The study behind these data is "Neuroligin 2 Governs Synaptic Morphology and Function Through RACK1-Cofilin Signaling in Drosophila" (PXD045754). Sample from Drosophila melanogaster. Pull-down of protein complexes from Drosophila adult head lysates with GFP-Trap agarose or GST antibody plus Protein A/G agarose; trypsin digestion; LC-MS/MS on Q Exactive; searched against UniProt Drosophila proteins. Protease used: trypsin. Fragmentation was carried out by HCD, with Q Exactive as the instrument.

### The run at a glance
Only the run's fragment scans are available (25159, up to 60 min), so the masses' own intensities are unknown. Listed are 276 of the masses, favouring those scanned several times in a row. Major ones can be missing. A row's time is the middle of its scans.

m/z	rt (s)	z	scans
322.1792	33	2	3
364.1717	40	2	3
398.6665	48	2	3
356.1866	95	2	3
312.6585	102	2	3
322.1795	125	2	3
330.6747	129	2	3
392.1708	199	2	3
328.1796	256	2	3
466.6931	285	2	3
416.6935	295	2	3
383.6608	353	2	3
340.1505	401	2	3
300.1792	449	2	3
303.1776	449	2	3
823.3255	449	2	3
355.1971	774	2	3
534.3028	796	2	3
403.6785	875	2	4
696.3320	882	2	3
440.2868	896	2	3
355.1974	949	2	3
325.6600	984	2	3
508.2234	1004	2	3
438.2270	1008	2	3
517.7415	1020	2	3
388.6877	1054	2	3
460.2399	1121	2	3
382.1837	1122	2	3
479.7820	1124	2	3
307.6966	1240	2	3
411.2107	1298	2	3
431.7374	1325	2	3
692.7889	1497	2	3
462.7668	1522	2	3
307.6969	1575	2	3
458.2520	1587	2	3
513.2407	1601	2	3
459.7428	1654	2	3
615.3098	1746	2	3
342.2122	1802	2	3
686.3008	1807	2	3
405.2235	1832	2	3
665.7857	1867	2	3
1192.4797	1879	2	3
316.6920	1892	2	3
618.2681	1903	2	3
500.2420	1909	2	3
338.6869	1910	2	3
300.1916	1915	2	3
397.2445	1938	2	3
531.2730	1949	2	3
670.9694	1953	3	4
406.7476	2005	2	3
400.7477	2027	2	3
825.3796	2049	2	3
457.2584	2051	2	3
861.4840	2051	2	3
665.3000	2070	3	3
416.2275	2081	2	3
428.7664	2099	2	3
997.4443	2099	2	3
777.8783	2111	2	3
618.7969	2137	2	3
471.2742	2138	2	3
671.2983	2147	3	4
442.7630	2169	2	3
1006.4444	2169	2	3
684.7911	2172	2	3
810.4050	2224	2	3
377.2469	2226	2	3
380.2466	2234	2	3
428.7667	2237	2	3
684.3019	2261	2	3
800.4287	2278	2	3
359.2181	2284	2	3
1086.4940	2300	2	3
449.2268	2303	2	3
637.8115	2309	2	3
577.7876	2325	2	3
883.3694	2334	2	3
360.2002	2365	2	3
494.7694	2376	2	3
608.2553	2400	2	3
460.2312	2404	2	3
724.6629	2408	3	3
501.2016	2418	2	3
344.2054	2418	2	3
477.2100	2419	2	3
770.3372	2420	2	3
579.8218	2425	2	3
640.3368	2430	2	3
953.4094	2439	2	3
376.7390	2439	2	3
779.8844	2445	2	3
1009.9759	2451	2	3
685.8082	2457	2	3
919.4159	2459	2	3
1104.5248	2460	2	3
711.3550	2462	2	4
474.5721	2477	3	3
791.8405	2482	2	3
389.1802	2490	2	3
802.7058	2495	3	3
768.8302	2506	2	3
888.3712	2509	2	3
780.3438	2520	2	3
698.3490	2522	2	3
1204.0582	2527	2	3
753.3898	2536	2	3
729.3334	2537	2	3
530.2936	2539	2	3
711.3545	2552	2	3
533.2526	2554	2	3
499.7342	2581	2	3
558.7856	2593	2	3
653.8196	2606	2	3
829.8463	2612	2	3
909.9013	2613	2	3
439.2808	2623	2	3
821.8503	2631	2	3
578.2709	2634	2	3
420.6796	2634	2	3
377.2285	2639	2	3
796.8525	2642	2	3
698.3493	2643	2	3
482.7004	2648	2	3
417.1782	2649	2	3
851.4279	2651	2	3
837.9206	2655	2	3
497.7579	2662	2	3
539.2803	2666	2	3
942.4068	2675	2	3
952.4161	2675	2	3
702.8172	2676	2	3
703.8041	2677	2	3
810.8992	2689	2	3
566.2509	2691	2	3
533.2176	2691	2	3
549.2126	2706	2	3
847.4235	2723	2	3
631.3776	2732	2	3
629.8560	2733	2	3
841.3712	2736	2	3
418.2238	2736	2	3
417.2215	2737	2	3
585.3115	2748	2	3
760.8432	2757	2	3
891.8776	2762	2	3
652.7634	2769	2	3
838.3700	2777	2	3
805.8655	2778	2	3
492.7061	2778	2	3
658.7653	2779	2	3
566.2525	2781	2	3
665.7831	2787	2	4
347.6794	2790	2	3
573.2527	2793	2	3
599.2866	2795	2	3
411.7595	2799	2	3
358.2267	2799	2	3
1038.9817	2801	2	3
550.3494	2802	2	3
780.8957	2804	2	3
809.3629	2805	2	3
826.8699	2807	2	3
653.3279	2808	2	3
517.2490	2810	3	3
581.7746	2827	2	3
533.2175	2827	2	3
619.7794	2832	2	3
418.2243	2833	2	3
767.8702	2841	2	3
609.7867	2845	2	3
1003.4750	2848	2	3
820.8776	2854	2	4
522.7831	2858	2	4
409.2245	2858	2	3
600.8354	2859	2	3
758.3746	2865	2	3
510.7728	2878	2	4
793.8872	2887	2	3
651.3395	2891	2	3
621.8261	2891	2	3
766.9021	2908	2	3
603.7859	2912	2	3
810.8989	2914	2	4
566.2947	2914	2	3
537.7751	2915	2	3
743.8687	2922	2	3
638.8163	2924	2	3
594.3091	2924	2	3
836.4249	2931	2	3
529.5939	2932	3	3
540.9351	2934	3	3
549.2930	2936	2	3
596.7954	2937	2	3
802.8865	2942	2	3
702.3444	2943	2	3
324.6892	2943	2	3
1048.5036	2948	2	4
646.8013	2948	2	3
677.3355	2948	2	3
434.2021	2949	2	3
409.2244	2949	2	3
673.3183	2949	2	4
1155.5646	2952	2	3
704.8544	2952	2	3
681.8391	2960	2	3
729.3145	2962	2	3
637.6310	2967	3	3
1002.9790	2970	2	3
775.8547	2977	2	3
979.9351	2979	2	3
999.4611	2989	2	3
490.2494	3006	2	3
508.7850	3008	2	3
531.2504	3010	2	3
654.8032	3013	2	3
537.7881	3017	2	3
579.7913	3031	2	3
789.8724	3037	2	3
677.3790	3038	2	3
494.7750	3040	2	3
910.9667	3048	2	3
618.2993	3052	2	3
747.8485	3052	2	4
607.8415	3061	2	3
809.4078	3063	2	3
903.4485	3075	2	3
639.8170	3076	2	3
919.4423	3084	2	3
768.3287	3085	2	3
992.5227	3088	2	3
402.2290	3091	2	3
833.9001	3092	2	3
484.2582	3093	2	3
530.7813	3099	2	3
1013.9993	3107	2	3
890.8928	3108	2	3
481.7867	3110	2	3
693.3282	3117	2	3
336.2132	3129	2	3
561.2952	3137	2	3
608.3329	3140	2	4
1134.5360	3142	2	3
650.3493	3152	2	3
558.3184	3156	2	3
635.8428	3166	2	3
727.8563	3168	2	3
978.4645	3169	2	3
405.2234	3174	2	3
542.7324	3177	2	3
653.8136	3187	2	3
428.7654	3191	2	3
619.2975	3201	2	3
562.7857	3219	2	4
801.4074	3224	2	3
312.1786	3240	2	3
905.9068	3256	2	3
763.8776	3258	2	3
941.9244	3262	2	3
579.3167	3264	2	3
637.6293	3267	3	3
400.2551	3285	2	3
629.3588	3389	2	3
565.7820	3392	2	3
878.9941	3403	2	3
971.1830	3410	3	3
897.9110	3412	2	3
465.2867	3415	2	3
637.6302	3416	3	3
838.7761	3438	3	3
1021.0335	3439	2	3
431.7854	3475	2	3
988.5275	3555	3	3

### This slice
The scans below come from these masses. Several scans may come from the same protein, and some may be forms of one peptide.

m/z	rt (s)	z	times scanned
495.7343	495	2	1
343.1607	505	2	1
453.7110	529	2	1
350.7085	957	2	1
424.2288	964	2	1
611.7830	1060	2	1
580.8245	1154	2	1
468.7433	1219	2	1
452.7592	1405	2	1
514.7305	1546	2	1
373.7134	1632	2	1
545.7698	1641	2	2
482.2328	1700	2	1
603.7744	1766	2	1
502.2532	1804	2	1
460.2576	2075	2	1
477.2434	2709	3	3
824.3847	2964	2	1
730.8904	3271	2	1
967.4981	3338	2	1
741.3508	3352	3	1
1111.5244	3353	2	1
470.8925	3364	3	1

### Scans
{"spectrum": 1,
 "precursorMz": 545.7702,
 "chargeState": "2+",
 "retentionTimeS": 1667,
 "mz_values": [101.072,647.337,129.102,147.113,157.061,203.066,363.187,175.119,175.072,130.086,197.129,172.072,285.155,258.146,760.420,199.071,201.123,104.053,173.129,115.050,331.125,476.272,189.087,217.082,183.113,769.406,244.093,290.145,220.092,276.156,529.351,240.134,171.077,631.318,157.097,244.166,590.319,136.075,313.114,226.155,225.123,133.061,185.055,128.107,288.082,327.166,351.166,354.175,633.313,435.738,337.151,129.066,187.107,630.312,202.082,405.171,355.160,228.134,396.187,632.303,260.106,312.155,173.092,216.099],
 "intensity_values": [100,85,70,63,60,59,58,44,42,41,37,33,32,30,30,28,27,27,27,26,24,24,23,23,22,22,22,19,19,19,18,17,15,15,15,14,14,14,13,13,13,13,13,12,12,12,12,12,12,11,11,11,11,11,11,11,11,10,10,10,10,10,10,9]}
Fragment annotation: y(1) at 147.113, y(2) at 276.156, y(3) at 363.187, y(4) at 476.272, y(5) at 590.319, y(6) at 647.337, y(7) at 760.420, b(2) at 203.066, b(3) at 331.125, y(1)-H2O at 129.102, y(1)-NH3 at 130.086, y(2)-H2O at 258.146, y(6)-NH3 at 630.312, y(8)-H2O++ at 435.738, b(2)-H2O at 185.055, b(3)-H2O at 313.114, a(2) at 175.072, internal-LGN at 285.155, Q immonium at 101.072
Candidate: SDQLGNLSEK
Match probability: 99%
Source protein: Large ribosomal subunit protein mL50 (mRpL50, Q9V3E3)

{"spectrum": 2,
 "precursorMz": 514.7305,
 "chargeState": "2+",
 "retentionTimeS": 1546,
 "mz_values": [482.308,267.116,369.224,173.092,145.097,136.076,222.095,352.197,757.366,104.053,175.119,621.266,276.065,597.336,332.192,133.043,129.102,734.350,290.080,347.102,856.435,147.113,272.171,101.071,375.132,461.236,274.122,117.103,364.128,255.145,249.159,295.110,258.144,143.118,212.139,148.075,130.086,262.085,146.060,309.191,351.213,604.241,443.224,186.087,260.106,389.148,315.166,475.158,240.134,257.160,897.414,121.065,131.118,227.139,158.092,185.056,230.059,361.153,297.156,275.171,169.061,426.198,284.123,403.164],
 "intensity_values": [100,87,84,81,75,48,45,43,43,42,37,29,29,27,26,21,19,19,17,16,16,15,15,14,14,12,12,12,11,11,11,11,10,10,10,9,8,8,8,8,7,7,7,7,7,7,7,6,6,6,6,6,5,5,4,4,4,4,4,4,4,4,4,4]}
Fragment annotation: y(1) at 147.113, y(2) at 275.171, y(3) at 332.192, y(4) at 461.236, y(5) at 621.266, y(6) at 734.350, y(7) at 897.414, b(2) at 295.110, y(1)-H2O at 129.102, y(1)-NH3 at 130.086, y(2)-H2O at 257.160, y(2)-NH3 at 258.144, y(3)-NH3 at 315.166, y(4)-H2O at 443.224, y(5)-NH3 at 604.241, a(2) at 267.116, internal-C[+57.0215]EG at 347.102, internal-IC[+57.0215]E at 403.164, internal-C[+57.0215]EGQ at 475.158, Q immonium at 101.071, M immonium at 104.053, C(cam) immonium at 133.043, Y immonium at 136.076
Candidate: MYIC[+57.0215]EGQK
Match probability: 99%
Source protein: Troponin I (wupA, P36188)

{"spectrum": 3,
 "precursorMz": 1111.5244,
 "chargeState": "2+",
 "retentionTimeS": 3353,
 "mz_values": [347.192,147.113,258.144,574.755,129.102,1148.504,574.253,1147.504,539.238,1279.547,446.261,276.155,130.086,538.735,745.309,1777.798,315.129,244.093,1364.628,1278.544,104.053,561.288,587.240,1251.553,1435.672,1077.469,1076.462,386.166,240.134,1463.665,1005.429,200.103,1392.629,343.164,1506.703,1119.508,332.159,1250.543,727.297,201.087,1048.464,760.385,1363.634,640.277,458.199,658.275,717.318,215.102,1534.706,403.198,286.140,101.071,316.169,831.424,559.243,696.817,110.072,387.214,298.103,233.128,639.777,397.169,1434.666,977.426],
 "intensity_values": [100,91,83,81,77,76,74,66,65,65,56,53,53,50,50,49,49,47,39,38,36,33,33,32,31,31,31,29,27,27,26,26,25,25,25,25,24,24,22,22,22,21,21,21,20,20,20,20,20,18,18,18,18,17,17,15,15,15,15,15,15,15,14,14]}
Fragment annotation: y(1) at 147.113, y(2) at 276.155, y(3) at 347.192, y(4) at 446.261, y(5) at 561.288, y(7) at 760.385, y(8) at 831.424, b(4) at 458.199, b(5) at 587.240, b(6) at 658.275, b(7) at 745.309, b(9) at 1005.429, b(10) at 1076.462, b(10)++ at 538.735, b(11) at 1147.504, b(11)++ at 574.253, b(12) at 1278.544, b(12)++ at 639.777, y(1)-H2O at 129.102, y(1)-NH3 at 130.086, y(2)-H2O at 258.144, b(7)-H2O at 727.297, a(5) at 559.243, a(7) at 717.318, a(9) at 977.426, a(10) at 1048.464, a(11) at 1119.508, a(12) at 1250.543, internal-AQ at 200.103, internal-EA at 201.087, internal-DV at 215.102, internal-QD at 244.093, internal-DVA at 286.140, internal-AQD at 315.129, internal-AML at 316.169, internal-PYA at 332.159, internal-QDV at 343.164, internal-AAQD at 386.166, internal-PYAA at 403.198, Q immonium at 101.071, M immonium at 104.053, b(10)++ 13C at 539.238, b(11)++ 13C at 574.755, b(12)++ 13C at 640.277, b(10) 13C at 1077.469, b(11) 13C at 1148.504, a(12) 13C at 1251.553
Candidate: ADRDEASPYAAMLAAQDVAEK
Match probability: 99%
Source protein: Small ribosomal subunit protein uS11A (RpS14a, C0HKA0)

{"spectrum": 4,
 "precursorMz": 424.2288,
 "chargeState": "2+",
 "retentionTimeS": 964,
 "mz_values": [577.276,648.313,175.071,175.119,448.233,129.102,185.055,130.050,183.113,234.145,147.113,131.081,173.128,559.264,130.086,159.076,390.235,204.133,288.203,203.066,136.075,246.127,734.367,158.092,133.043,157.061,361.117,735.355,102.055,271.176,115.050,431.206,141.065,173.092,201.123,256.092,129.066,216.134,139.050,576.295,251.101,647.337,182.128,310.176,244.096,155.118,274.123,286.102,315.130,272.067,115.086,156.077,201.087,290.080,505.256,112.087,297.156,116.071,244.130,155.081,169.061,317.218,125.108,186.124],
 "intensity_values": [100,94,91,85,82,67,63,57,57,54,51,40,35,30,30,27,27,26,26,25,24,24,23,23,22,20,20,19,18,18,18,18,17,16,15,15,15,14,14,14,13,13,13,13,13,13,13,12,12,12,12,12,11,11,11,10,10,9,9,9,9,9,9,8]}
Fragment annotation: y(1) at 147.113, y(2) at 234.145, y(4) at 390.235, y(5) at 505.256, y(6) at 576.295, y(7) at 647.337, y(8) at 734.367, b(2) at 201.123, y(1)-H2O at 129.102, y(1)-NH3 at 130.086, y(2)-H2O at 216.134, y(5)-H2O++ at 244.130, b(2)-H2O at 183.113, a(2) at 173.128, internal-AAN[+0.9840]G at 315.130
Candidate: LSAAN[+0.9840]GVSK
Match probability: 99%
Source protein: Phosphoglucomutase 1 (Pgm1, Q9VUY9)

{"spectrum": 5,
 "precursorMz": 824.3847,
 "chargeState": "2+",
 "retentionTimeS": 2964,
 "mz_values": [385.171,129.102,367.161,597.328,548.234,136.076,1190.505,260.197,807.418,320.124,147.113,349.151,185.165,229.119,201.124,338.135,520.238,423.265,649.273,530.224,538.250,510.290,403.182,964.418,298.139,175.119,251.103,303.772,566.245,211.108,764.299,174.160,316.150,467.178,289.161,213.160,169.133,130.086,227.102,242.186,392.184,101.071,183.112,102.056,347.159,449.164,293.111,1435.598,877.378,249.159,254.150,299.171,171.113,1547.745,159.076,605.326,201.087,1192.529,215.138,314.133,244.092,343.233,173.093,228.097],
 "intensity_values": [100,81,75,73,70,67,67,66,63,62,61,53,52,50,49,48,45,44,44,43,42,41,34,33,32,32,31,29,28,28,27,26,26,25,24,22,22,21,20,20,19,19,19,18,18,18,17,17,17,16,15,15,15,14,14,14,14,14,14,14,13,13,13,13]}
Fragment annotation: y(1) at 175.119, y(2) at 289.161, y(5) at 649.273, y(6) at 764.299, y(7) at 877.378, y(8) at 964.418, y(10) at 1190.505, y(13) at 1435.598, b(2) at 213.160, a(2) at 185.165, a(3) at 242.186, E immonium at 102.056
Candidate: VLGTSPESIDC[+57.0215]AENR
Match probability: 99%
Source protein: Multifunctional protein r (r, P05990)

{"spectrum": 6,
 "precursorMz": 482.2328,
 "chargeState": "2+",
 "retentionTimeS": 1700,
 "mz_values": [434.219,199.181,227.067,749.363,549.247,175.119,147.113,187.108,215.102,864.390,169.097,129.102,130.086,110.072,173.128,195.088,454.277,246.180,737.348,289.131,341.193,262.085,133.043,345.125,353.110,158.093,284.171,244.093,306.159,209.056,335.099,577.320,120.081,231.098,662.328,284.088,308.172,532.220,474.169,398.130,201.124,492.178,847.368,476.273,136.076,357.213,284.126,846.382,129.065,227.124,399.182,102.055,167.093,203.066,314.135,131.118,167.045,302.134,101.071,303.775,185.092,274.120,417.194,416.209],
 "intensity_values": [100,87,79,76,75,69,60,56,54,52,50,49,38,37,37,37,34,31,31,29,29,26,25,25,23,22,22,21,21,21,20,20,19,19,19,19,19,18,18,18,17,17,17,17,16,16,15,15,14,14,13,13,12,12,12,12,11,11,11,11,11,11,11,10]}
Fragment annotation: y(1) at 175.119, y(2) at 306.159, y(3) at 434.219, y(4) at 549.247, y(5) at 662.328, y(6) at 749.363, y(7) at 864.390, b(2) at 215.102, b(3) at 302.134, y(1)-NH3 at 158.093, y(2)-NH3 at 289.131, y(3)-H2O at 416.209, y(3)-NH3 at 417.194, y(4)-NH3 at 532.220, y(7)-H2O at 846.382, y(7)-NH3 at 847.368, b(3)-H2O at 284.126, a(2) at 187.108, Q immonium at 101.071
Candidate: VDSIDQMR
Match probability: 99%
Source protein: Mitogen-activated protein kinase ERK-A (rl, P40417)

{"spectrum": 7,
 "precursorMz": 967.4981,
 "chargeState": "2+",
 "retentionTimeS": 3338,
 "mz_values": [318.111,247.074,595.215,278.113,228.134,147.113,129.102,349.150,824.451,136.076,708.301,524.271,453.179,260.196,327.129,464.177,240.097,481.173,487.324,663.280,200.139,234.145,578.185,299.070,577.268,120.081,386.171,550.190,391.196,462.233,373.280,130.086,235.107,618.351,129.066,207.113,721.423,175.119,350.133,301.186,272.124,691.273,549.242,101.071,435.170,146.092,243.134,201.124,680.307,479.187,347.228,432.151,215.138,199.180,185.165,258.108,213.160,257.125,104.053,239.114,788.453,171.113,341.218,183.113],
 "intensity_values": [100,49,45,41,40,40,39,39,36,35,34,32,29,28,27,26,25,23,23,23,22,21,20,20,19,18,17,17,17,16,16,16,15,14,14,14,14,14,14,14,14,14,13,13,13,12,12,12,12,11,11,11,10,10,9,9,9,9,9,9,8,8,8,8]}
Fragment annotation: y(1) at 147.113, y(2) at 234.145, y(3) at 347.228, y(6) at 618.351, y(8) at 788.453, b(2) at 257.125, y(1)-H2O at 129.102, y(1)-NH3 at 130.086, b(2)-H2O at 239.114, b(2)-NH3 at 240.097, b(3)-NH3 at 327.129, a(1) at 101.071
Candidate: QQSSTVQ[+0.9840]C[+57.0215]ILAVGDVISK
Match probability: 35%
Not ruled out: Q[+0.9840]QSSTVQC[+57.0215]ILAVGDVISK, 5%
Source protein: Aspartate--tRNA ligase, cytoplasmic (AspRS, Q7K0E6), if the peptide is right

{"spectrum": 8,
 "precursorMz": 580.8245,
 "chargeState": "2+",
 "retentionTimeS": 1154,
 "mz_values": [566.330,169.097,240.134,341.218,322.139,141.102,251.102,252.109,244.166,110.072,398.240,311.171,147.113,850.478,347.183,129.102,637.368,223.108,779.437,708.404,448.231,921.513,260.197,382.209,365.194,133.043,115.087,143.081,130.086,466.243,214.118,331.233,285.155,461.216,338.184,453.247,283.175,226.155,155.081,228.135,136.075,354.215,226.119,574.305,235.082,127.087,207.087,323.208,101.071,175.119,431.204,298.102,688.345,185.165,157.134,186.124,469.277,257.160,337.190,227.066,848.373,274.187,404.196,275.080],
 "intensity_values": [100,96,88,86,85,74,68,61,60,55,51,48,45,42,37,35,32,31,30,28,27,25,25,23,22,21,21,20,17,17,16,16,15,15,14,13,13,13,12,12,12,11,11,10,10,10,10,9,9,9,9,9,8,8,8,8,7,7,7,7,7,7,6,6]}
Fragment annotation: y(1) at 147.113, y(2) at 244.166, y(3) at 341.218, y(4) at 398.240, y(5) at 469.277, y(6) at 566.330, y(7) at 637.368, y(8) at 708.404, y(9) at 779.437, y(10) at 850.478, y(11) at 921.513, b(2) at 143.081, b(3) at 240.134, b(4) at 311.171, b(5) at 382.209, b(6) at 453.247, y(1)-H2O at 129.102, y(1)-NH3 at 130.086, y(2)-H2O at 226.155, y(3)-H2O at 323.208, a(2) at 115.087, a(4) at 283.175, a(5) at 354.215, internal-GP-CO at 127.087, internal-AP-CO at 141.102, internal-GP at 155.081, internal-AP at 169.097, internal-AAA at 214.118, internal-PAG at 226.119, internal-AAAA at 285.155
Candidate: AAPAAAAAPAGPPK
Match probability: 99%
Source protein: Troponin I (wupA, P36188)

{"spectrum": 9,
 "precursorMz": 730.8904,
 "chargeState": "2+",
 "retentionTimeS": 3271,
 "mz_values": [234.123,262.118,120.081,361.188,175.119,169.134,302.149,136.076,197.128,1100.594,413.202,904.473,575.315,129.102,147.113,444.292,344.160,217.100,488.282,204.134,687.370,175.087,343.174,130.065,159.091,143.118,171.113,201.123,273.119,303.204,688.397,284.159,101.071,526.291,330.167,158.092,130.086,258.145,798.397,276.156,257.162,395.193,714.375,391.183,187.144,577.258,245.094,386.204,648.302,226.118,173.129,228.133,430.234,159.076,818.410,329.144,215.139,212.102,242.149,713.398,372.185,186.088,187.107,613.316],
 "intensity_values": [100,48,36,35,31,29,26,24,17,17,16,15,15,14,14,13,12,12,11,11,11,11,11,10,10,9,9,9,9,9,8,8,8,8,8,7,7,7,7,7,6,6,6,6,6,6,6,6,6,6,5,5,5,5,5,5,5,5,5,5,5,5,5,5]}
Fragment annotation: y(1) at 147.113, y(2) at 204.134, y(3) at 303.204, y(5) at 488.282, y(6) at 575.315, y(7) at 688.397, y(9) at 904.473, y(11) at 1100.594, b(2) at 262.118, b(3) at 361.188, y(1)-H2O at 129.102, y(1)-NH3 at 130.086, y(2)-NH3 at 187.107, b(2)-NH3 at 245.094, b(3)-H2O at 343.174, b(3)-NH3 at 344.160, a(2) at 234.123, internal-GQ-CO at 158.092, internal-VP-CO at 169.134, internal-LS-CO at 173.129, internal-GQ at 186.088, internal-VP at 197.128, internal-LS at 201.123, internal-QV at 228.133, internal-LSG at 258.145, internal-SGQ at 273.119, internal-PVS at 284.159, internal-SEL at 330.167, internal-SGQV at 372.185, internal-LSGQ at 386.204, internal-PVSE at 413.202, internal-PVSELS at 613.316, Q immonium at 101.071, F immonium at 120.081
Candidate: NFVPVSELSGQVGK
Match probability: 99%
Source protein: Aspartate--tRNA ligase, cytoplasmic (AspRS, Q7K0E6)

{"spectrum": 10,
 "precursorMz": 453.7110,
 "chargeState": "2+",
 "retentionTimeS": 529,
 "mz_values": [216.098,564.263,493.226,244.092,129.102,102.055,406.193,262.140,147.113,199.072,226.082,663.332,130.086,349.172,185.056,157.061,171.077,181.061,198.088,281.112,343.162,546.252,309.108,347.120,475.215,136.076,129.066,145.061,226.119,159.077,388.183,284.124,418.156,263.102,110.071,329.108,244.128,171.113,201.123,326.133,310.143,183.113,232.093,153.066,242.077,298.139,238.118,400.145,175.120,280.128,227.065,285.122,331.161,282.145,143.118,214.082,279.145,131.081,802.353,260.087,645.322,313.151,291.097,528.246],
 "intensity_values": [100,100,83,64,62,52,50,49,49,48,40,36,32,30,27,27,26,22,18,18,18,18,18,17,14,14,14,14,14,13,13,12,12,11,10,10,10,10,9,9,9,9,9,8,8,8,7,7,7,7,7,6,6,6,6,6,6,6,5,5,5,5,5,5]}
Fragment annotation: y(1) at 147.113, y(2) at 262.140, y(3) at 349.172, y(4) at 406.193, y(5) at 493.226, y(6) at 564.263, y(7) at 663.332, b(2) at 244.092, b(3) at 343.162, y(1)-H2O at 129.102, y(1)-NH3 at 130.086, y(2)-H2O at 244.128, y(3)-H2O at 331.161, y(4)-H2O at 388.183, y(5)-H2O at 475.215, y(6)-H2O at 546.252, y(7)-H2O at 645.322, b(2)-H2O at 226.082, b(2)-NH3 at 227.065, b(3)-NH3 at 326.133, a(2) at 216.098, internal-AS-CO at 131.081, internal-VA-CO at 143.118, internal-SG at 145.061, internal-AS at 159.077, internal-VA at 171.113, internal-SGS-H2O at 214.082, internal-SGS at 232.093, internal-GSD-H2O at 242.077, internal-GSD at 260.087, internal-SGSD at 347.120, E immonium at 102.055
Candidate: NEVASGSDK
Match probability: 99%
Source protein: Adenylate kinase 1 (Ak1, Q8IQG9)

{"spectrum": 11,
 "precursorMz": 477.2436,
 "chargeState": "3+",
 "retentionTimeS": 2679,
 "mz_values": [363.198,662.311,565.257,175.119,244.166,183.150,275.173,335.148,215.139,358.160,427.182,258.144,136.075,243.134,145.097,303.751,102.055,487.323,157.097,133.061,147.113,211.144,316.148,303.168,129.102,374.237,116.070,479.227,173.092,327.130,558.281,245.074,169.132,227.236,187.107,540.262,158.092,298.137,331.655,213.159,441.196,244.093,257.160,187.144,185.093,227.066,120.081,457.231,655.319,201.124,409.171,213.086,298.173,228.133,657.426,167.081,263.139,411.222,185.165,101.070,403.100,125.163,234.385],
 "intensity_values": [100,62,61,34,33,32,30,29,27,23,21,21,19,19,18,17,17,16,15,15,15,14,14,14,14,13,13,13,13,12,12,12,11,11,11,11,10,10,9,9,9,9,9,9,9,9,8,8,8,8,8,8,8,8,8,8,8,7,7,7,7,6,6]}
Fragment annotation: y(1) at 175.119, y(3) at 363.198, y(5) at 565.257, y(6) at 662.311, y(6)++ at 331.655, b(2) at 243.134, b(3) at 358.160, b(4) at 457.231, b(5) at 558.281, y(1)-NH3 at 158.092, b(5)-H2O at 540.262, a(2) at 215.139, internal-DVT-H2O at 298.137, internal-VTP at 298.173, internal-DVT at 316.148, E immonium at 102.055
Candidate: IEDVTPIPSDSTR
Match probability: 99%
Source protein: Small ribosomal subunit protein uS11A (RpS14a, C0HKA0)

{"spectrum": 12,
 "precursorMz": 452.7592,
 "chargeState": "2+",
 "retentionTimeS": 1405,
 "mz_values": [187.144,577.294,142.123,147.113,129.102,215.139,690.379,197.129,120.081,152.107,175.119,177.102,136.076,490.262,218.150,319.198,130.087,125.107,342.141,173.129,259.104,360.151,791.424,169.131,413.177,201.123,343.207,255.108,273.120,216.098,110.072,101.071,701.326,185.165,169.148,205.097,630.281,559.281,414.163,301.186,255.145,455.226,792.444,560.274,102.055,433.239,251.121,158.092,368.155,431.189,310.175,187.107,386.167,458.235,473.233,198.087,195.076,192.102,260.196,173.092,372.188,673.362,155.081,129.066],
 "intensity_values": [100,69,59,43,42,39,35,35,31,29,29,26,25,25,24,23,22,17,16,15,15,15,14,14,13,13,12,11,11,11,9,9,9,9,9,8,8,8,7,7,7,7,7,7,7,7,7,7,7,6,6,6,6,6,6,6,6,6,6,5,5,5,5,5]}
Fragment annotation: y(1) at 147.113, y(2) at 218.150, y(3) at 319.198, y(4) at 433.239, y(5) at 490.262, y(6) at 577.294, y(7) at 690.379, y(8) at 791.424, b(2) at 215.139, y(1)-H2O at 129.102, y(1)-NH3 at 130.087, y(2)-NH3 at 201.123, y(3)-H2O at 301.186, y(5)-NH3 at 473.233, y(6)-H2O at 559.281, b(2)-H2O at 197.129, a(2) at 187.144, internal-TA-H2O at 155.081, internal-TA at 173.092, internal-NT-H2O at 198.087, internal-NT at 216.098, internal-GNT-H2O at 255.108, internal-SGN at 259.104, internal-GNT at 273.120, internal-SGNT at 360.151, internal-LSGN at 372.188
Candidate: LTLSGNTAK
Match probability: 99%
Source protein: Zinc finger MYND domain-containing protein 10 homolog (Zmynd10, Q9VU41)

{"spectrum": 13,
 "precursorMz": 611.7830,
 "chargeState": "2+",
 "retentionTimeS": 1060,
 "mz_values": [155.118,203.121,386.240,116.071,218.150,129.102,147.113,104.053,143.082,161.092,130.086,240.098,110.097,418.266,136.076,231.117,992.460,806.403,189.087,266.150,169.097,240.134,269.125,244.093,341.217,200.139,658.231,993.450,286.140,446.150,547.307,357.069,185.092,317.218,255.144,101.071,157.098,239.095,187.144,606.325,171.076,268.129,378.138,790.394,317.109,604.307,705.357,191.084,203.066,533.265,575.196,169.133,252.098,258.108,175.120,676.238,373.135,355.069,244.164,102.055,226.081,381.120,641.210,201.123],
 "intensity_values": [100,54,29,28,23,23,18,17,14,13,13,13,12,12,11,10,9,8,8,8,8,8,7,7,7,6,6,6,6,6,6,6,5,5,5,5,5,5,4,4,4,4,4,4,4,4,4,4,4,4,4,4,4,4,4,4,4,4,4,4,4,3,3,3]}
Fragment annotation: y(1) at 147.113, y(2) at 218.150, y(3) at 317.218, y(4) at 418.266, y(5) at 547.307, y(7) at 790.394, y(9) at 992.460, b(2) at 231.117, y(1)-H2O at 129.102, y(1)-NH3 at 130.086, y(2)-H2O at 200.139, y(2)-NH3 at 201.123, a(2) at 203.121, internal-SDN at 317.109, internal-NEE at 373.135, internal-SDNE at 446.150, E immonium at 102.055, M immonium at 104.053
Candidate: VMSDNEETVAK
Match probability: 99%
Source protein: Zormin, isoform J (zormin, M9PBJ1)

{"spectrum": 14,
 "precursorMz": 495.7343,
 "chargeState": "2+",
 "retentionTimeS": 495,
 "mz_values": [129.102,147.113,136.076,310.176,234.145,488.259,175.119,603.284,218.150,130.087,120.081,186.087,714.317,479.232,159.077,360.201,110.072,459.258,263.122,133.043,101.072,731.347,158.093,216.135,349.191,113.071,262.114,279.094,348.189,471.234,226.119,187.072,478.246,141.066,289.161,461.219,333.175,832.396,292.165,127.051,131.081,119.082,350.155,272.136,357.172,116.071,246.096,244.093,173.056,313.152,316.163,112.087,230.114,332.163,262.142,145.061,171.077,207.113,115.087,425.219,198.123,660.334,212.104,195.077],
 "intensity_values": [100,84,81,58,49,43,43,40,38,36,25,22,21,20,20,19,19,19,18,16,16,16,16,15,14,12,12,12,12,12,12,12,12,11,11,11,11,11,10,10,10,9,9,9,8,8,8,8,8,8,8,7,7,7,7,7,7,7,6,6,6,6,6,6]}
Fragment annotation: y(1) at 175.119, y(2) at 289.161, y(3) at 360.201, y(4) at 488.259, y(5) at 603.284, y(6) at 731.347, y(7) at 832.396, b(2) at 159.077, y(1)-NH3 at 158.093, y(2)-NH3 at 272.136, y(4)-NH3 at 471.234, y(6)-NH3 at 714.317, y(6)-H2O++ at 357.172, b(2)-H2O at 141.066, a(2) at 131.081, Q immonium at 101.072, R-NH3 immonium at 112.087
Candidate: ASTQDQANR
Match probability: 99%
Source protein: Guanine nucleotide-binding protein-like 3 homolog (Ns1, Q8MT06)

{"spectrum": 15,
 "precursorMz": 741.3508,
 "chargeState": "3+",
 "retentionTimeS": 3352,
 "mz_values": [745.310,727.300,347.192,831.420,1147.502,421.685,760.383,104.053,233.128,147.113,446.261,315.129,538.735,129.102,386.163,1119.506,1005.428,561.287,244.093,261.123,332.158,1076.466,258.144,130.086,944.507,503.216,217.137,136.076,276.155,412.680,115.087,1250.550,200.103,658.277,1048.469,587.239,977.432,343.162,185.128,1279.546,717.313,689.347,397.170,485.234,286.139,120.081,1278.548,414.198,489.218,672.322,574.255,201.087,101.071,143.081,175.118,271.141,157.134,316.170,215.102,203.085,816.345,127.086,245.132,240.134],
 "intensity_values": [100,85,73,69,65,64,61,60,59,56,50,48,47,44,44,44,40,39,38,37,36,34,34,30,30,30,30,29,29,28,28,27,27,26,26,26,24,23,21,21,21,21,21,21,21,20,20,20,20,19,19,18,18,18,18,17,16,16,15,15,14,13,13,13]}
Same neutral mass as scan 3, at another charge and at about the same time. The peaks in common include that scan's b(12), y(1), y(2), y(3), y(4), y(5), y(7) and y(8).
Fragment annotation: y(1) at 147.113, y(2) at 276.155, y(3) at 347.192, y(4) at 446.261, y(5) at 561.287, y(6) at 689.347, y(7) at 760.383, y(8) at 831.420, y(9) at 944.507, b(5) at 587.239, b(6) at 658.277, b(7) at 745.310, b(8)++ at 421.685, b(9) at 1005.428, b(9)++ at 503.216, b(10) at 1076.466, b(10)++ at 538.735, b(11) at 1147.502, b(11)++ at 574.255, b(12) at 1278.548, y(1)-H2O at 129.102, y(1)-NH3 at 130.086, y(2)-H2O at 258.144, y(6)-NH3 at 672.322, b(7)-H2O at 727.300, b(8)-H2O++ at 412.680, a(7) at 717.313, a(9) at 977.432, a(10) at 1048.469, a(11) at 1119.506, a(12) at 1250.550, internal-AA-CO at 115.087, internal-AA at 143.081, internal-LA-CO at 157.134, internal-LA at 185.128, internal-AQ at 200.103, internal-EA at 201.087, internal-AM at 203.085, internal-DV at 215.102, internal-ML-CO at 217.137, internal-PY-CO at 233.128, internal-QD at 244.093, internal-ML at 245.132, internal-PY at 261.123, internal-AAQ at 271.141, internal-DVA at 286.139, internal-AQD at 315.129, internal-AML at 316.170, internal-PYA at 332.158, internal-QDV at 343.162, internal-AQDV at 414.198, Q immonium at 101.071, M immonium at 104.053, Y immonium at 136.076, b(12) 13C at 1279.546
Candidate: ADRDEASPYAAMLAAQDVAEK
Match probability: 99%
Source protein: Small ribosomal subunit protein uS11A (RpS14a, C0HKA0)

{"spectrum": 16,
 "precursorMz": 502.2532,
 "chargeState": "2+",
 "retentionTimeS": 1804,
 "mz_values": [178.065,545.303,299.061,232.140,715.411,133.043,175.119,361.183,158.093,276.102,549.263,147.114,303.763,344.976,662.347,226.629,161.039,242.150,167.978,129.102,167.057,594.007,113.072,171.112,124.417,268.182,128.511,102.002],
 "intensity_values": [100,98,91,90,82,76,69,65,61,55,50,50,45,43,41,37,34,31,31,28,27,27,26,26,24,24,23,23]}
Fragment annotation: y(1) at 175.119, y(2) at 232.140, y(3) at 361.183, y(5) at 545.303, y(7) at 715.411, y(1)-NH3 at 158.093, a(1) at 133.043, internal-GLA at 242.150
Candidate: C[+57.0215]QGLAIEGR
Match probability: 99%
Source protein: Probable phosphorylase b kinase regulatory subunit alpha (CG7766, Q9W391)

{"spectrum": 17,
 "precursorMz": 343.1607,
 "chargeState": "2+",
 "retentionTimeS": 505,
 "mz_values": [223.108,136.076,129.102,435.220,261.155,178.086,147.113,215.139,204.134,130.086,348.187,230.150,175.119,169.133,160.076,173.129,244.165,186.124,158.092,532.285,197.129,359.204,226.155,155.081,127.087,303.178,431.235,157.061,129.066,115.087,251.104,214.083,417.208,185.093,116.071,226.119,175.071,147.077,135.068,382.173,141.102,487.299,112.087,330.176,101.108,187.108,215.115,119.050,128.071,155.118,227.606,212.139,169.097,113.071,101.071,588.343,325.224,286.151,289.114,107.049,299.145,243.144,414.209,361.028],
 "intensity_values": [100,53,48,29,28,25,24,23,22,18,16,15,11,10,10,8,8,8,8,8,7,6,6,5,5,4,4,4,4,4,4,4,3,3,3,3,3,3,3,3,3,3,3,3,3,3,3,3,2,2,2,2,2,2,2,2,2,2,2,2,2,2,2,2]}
Fragment annotation: y(1) at 147.113, y(2) at 204.134, y(3) at 261.155, y(4) at 348.187, y(5) at 435.220, b(2) at 251.104, y(1)-H2O at 129.102, y(1)-NH3 at 130.086, y(2)-H2O at 186.124, y(2)-NH3 at 187.108, y(3)-H2O at 243.144, y(4)-H2O at 330.176, y(5)-H2O at 417.208, a(2) at 223.108, internal-SS-CO at 147.077, internal-SS-H2O at 157.061, internal-SS at 175.071, internal-SSGG at 289.114, K immonium at 101.108, Y immonium at 136.076
Candidate: SYSSGGK
Match probability: 90%
Source protein: Phosphoglucomutase 1 (Pgm1, Q9VUY9)

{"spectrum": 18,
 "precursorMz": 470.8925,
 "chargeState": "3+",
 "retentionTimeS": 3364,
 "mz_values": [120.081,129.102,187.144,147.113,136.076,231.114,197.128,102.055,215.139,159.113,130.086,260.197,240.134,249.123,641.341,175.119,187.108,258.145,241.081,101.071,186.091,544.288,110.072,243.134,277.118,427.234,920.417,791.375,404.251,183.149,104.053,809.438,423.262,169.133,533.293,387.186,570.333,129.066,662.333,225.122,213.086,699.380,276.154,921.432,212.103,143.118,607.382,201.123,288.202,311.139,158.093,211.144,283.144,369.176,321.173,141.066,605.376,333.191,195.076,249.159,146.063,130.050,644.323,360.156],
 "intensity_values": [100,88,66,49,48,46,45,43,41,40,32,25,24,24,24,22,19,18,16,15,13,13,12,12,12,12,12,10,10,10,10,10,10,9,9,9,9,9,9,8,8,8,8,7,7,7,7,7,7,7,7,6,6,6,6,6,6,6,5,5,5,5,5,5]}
Fragment annotation: y(1) at 147.113, y(2) at 276.154, y(3) at 404.251, y(4) at 533.293, y(5) at 662.333, y(6) at 791.375, y(7) at 920.417, b(2) at 277.118, y(1)-H2O at 129.102, y(1)-NH3 at 130.086, y(2)-H2O at 258.145, y(5)-H2O at 644.323, y(6)-H2O++ at 387.186, b(3)-H2O at 360.156, a(1) at 102.055, a(2) at 249.123, F immonium at 120.081
Candidate: EFTLEEEEKEK
Match probability: 99%
Source protein: Troponin I (wupA, P36188)

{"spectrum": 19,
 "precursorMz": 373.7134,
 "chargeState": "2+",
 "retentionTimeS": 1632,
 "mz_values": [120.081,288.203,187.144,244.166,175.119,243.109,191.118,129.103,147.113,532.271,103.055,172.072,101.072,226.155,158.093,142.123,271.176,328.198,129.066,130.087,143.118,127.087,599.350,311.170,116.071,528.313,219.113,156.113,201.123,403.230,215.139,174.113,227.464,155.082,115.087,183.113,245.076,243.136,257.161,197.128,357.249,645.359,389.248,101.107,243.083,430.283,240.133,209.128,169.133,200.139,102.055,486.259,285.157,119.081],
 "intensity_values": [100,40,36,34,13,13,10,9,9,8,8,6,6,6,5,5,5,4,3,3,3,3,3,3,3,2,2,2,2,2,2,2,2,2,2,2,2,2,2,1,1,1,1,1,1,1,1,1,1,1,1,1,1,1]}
Fragment annotation: y(1) at 147.113, y(2) at 244.166, y(3) at 357.249, y(5) at 528.313, y(6) at 599.350, b(2) at 219.113, y(1)-H2O at 129.103, y(1)-NH3 at 130.087, y(2)-H2O at 226.155, a(2) at 191.118, internal-AG-CO at 101.072, internal-AG at 129.066, internal-GN at 172.072, internal-AGN at 243.109, internal-GNI at 285.157, K immonium at 101.107, F immonium at 120.081
Candidate: FAGNIPK
Match probability: 90%
Source protein: Aspartate--tRNA ligase, cytoplasmic (AspRS, Q7K0E6)

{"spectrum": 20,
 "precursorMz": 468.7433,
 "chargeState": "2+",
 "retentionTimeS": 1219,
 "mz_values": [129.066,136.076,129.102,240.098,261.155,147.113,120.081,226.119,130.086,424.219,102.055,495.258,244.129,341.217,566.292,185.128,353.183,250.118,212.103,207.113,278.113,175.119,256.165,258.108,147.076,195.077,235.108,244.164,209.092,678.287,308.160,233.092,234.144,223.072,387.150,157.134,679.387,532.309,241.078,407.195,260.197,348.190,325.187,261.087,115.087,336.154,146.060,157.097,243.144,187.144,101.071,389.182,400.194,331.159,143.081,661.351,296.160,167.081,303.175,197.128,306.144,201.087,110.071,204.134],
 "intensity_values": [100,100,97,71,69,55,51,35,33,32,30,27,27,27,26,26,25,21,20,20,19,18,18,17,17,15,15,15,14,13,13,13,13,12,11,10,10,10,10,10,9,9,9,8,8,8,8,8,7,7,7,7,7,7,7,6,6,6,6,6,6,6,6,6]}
Fragment annotation: y(1) at 147.113, y(2) at 261.155, y(3) at 424.219, y(4) at 495.258, y(5) at 566.292, b(2) at 258.108, y(1)-H2O at 129.102, y(1)-NH3 at 130.086, y(2)-H2O at 243.144, y(2)-NH3 at 244.129, y(3)-NH3 at 407.195, b(2)-H2O at 240.098, b(3)-H2O at 353.183, a(1) at 102.055, internal-AA-CO at 115.087, internal-AA at 143.081, internal-LA-CO at 157.134, internal-LA at 185.128, internal-AY-CO at 207.113, internal-AY at 235.108, internal-YN-CO at 250.118, internal-LAA at 256.165, internal-YN at 278.113, internal-AAY at 306.144, Q immonium at 101.071, Y immonium at 136.076
Candidate: EQLAAYNK
Match probability: 99%
Source protein: D-amino acid oxidase 2, isoform A (Daao2, Q9VM80)

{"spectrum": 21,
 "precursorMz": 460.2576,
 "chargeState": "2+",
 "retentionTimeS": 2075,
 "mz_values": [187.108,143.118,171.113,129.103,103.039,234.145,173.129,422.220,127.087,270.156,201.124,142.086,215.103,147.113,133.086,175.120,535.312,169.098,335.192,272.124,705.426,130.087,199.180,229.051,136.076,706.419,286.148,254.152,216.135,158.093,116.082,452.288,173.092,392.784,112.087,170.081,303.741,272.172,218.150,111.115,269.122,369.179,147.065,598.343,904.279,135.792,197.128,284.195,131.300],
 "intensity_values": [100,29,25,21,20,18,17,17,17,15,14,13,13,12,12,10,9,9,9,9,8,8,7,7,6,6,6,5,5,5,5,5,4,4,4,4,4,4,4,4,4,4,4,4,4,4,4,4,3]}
Fragment annotation: y(1) at 147.113, y(2) at 234.145, y(3) at 335.192, y(4) at 422.220, y(5) at 535.312, b(2) at 215.103, b(3) at 272.124, y(1)-H2O at 129.103, y(1)-NH3 at 130.087, y(2)-H2O at 216.135, a(2) at 187.108, internal-GIL at 284.195
Candidate: DVGILSTSK
Match probability: 99%
Source protein: Probable phosphorylase b kinase regulatory subunit alpha (CG7766, Q9W391)

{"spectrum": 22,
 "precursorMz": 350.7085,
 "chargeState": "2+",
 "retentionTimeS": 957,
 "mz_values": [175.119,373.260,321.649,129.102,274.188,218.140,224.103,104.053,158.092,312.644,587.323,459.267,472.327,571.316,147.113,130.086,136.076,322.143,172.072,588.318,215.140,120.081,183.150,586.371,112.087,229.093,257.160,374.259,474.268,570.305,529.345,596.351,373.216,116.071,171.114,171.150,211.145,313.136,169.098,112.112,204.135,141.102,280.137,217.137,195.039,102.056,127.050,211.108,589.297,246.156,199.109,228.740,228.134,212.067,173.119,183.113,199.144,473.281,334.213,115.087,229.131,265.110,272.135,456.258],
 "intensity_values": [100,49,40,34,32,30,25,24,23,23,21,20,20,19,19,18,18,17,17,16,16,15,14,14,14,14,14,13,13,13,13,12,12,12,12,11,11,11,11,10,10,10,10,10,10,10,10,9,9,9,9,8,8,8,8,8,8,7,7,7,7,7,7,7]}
Fragment annotation: y(1) at 175.119, y(2) at 274.188, y(3) at 373.260, y(4) at 472.327, y(5) at 529.345, y(6) at 586.371, b(2) at 172.072, b(3) at 229.093, y(1)-NH3 at 158.092, y(2)-NH3 at 257.160, b(3)-NH3 at 212.067, R-NH3 immonium at 112.087
Candidate: NGGVVVR
Match probability: 99%
Source protein: D-amino acid oxidase 2, isoform A (Daao2, Q9VM80)

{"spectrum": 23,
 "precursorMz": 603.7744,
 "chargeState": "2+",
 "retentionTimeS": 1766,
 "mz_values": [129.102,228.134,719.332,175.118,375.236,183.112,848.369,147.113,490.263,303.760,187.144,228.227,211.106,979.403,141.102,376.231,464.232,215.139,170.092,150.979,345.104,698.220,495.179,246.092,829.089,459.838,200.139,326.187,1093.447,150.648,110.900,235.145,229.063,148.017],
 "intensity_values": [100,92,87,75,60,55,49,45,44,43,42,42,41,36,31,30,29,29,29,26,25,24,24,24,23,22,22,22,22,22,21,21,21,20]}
Fragment annotation: y(1) at 175.118, y(3) at 375.236, y(4) at 490.263, y(6) at 719.332, y(7) at 848.369, y(8) at 979.403, y(9) at 1093.447, b(2) at 228.134, b(2)-NH3 at 211.106, a(2) at 200.139, internal-NM at 246.092, internal-NDD at 345.104
Candidate: INMENDDISR
Match probability: 99%
Source protein: Mitogen-activated protein kinase ERK-A (rl, P40417)

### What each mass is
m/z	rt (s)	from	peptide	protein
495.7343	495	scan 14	ASTQDQANR	Ns1
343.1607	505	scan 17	SYSSGGK	Pgm1
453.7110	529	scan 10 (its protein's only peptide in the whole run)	NEVASGSDK	Ak1 (rests on one peptide)
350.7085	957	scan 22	NGGVVVR	Daao2
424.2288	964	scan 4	LSAAN[+0.9840]GVSK	Pgm1
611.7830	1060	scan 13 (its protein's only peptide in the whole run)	VMSDNEETVAK	zormin (rests on one peptide)
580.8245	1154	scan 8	AAPAAAAAPAGPPK	wupA
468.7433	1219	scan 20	EQLAAYNK	Daao2
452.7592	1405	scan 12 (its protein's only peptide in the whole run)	LTLSGNTAK	Zmynd10 (rests on one peptide)
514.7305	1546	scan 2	MYIC[+57.0215]EGQK	wupA
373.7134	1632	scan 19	FAGNIPK	AspRS
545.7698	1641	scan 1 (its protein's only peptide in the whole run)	SDQLGNLSEK	mRpL50 (rests on one peptide)
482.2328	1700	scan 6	VDSIDQMR	rl
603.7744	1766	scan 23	INMENDDISR	rl
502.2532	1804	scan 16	C[+57.0215]QGLAIEGR	CG7766
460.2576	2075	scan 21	DVGILSTSK	CG7766
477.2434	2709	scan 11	IEDVTPIPSDSTR	RpS14a
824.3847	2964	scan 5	VLGTSPESIDC[+57.0215]AENR	r
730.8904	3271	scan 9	NFVPVSELSGQVGK	AspRS
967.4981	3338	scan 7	QQSSTVQ[+0.9840]C[+57.0215]ILAVGDVISK (only a guess)	AspRS, if the peptide is right
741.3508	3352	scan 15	ADRDEASPYAAMLAAQDVAEK	RpS14a
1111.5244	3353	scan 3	ADRDEASPYAAMLAAQDVAEK	RpS14a
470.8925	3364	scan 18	EFTLEEEEKEK	wupA

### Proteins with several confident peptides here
- Scans 2, 8 and 18: 3 peptides of Troponin I (wupA, P36188). These scans cover residues 42-55, 164-171 and 237-247 of its 269 residues.
- Scans 3, 11 and 15: 2 peptides of Small ribosomal subunit protein uS11A (RpS14a, C0HKA0). These scans cover residues 64-84 and 129-141 of its 151 residues.
- Scans 4 and 17: 2 peptides of Phosphoglucomutase 1 (Pgm1, Q9VUY9). These scans cover residues 76-84 and 458-464 of its 560 residues.
- Scans 6 and 23: 2 peptides of Mitogen-activated protein kinase ERK-A (rl, P40417). These scans cover residues 105-112 and 344-353 of its 376 residues.
- Scans 9 and 19: 2 peptides of Aspartate--tRNA ligase, cytoplasmic (AspRS, Q7K0E6). These scans cover residues 73-86 and 133-139 of its 531 residues. Scan 7 may belong here too.
- Scans 16 and 21: 2 peptides of Probable phosphorylase b kinase regulatory subunit alpha (CG7766, Q9W391). These scans cover residues 501-509 and 1085-1093 of its 1247 residues.
- Scans 20 and 22: 2 peptides of D-amino acid oxidase 2, isoform A (Daao2, Q9VM80). These scans cover residues 125-132 and 165-171 of its 341 residues.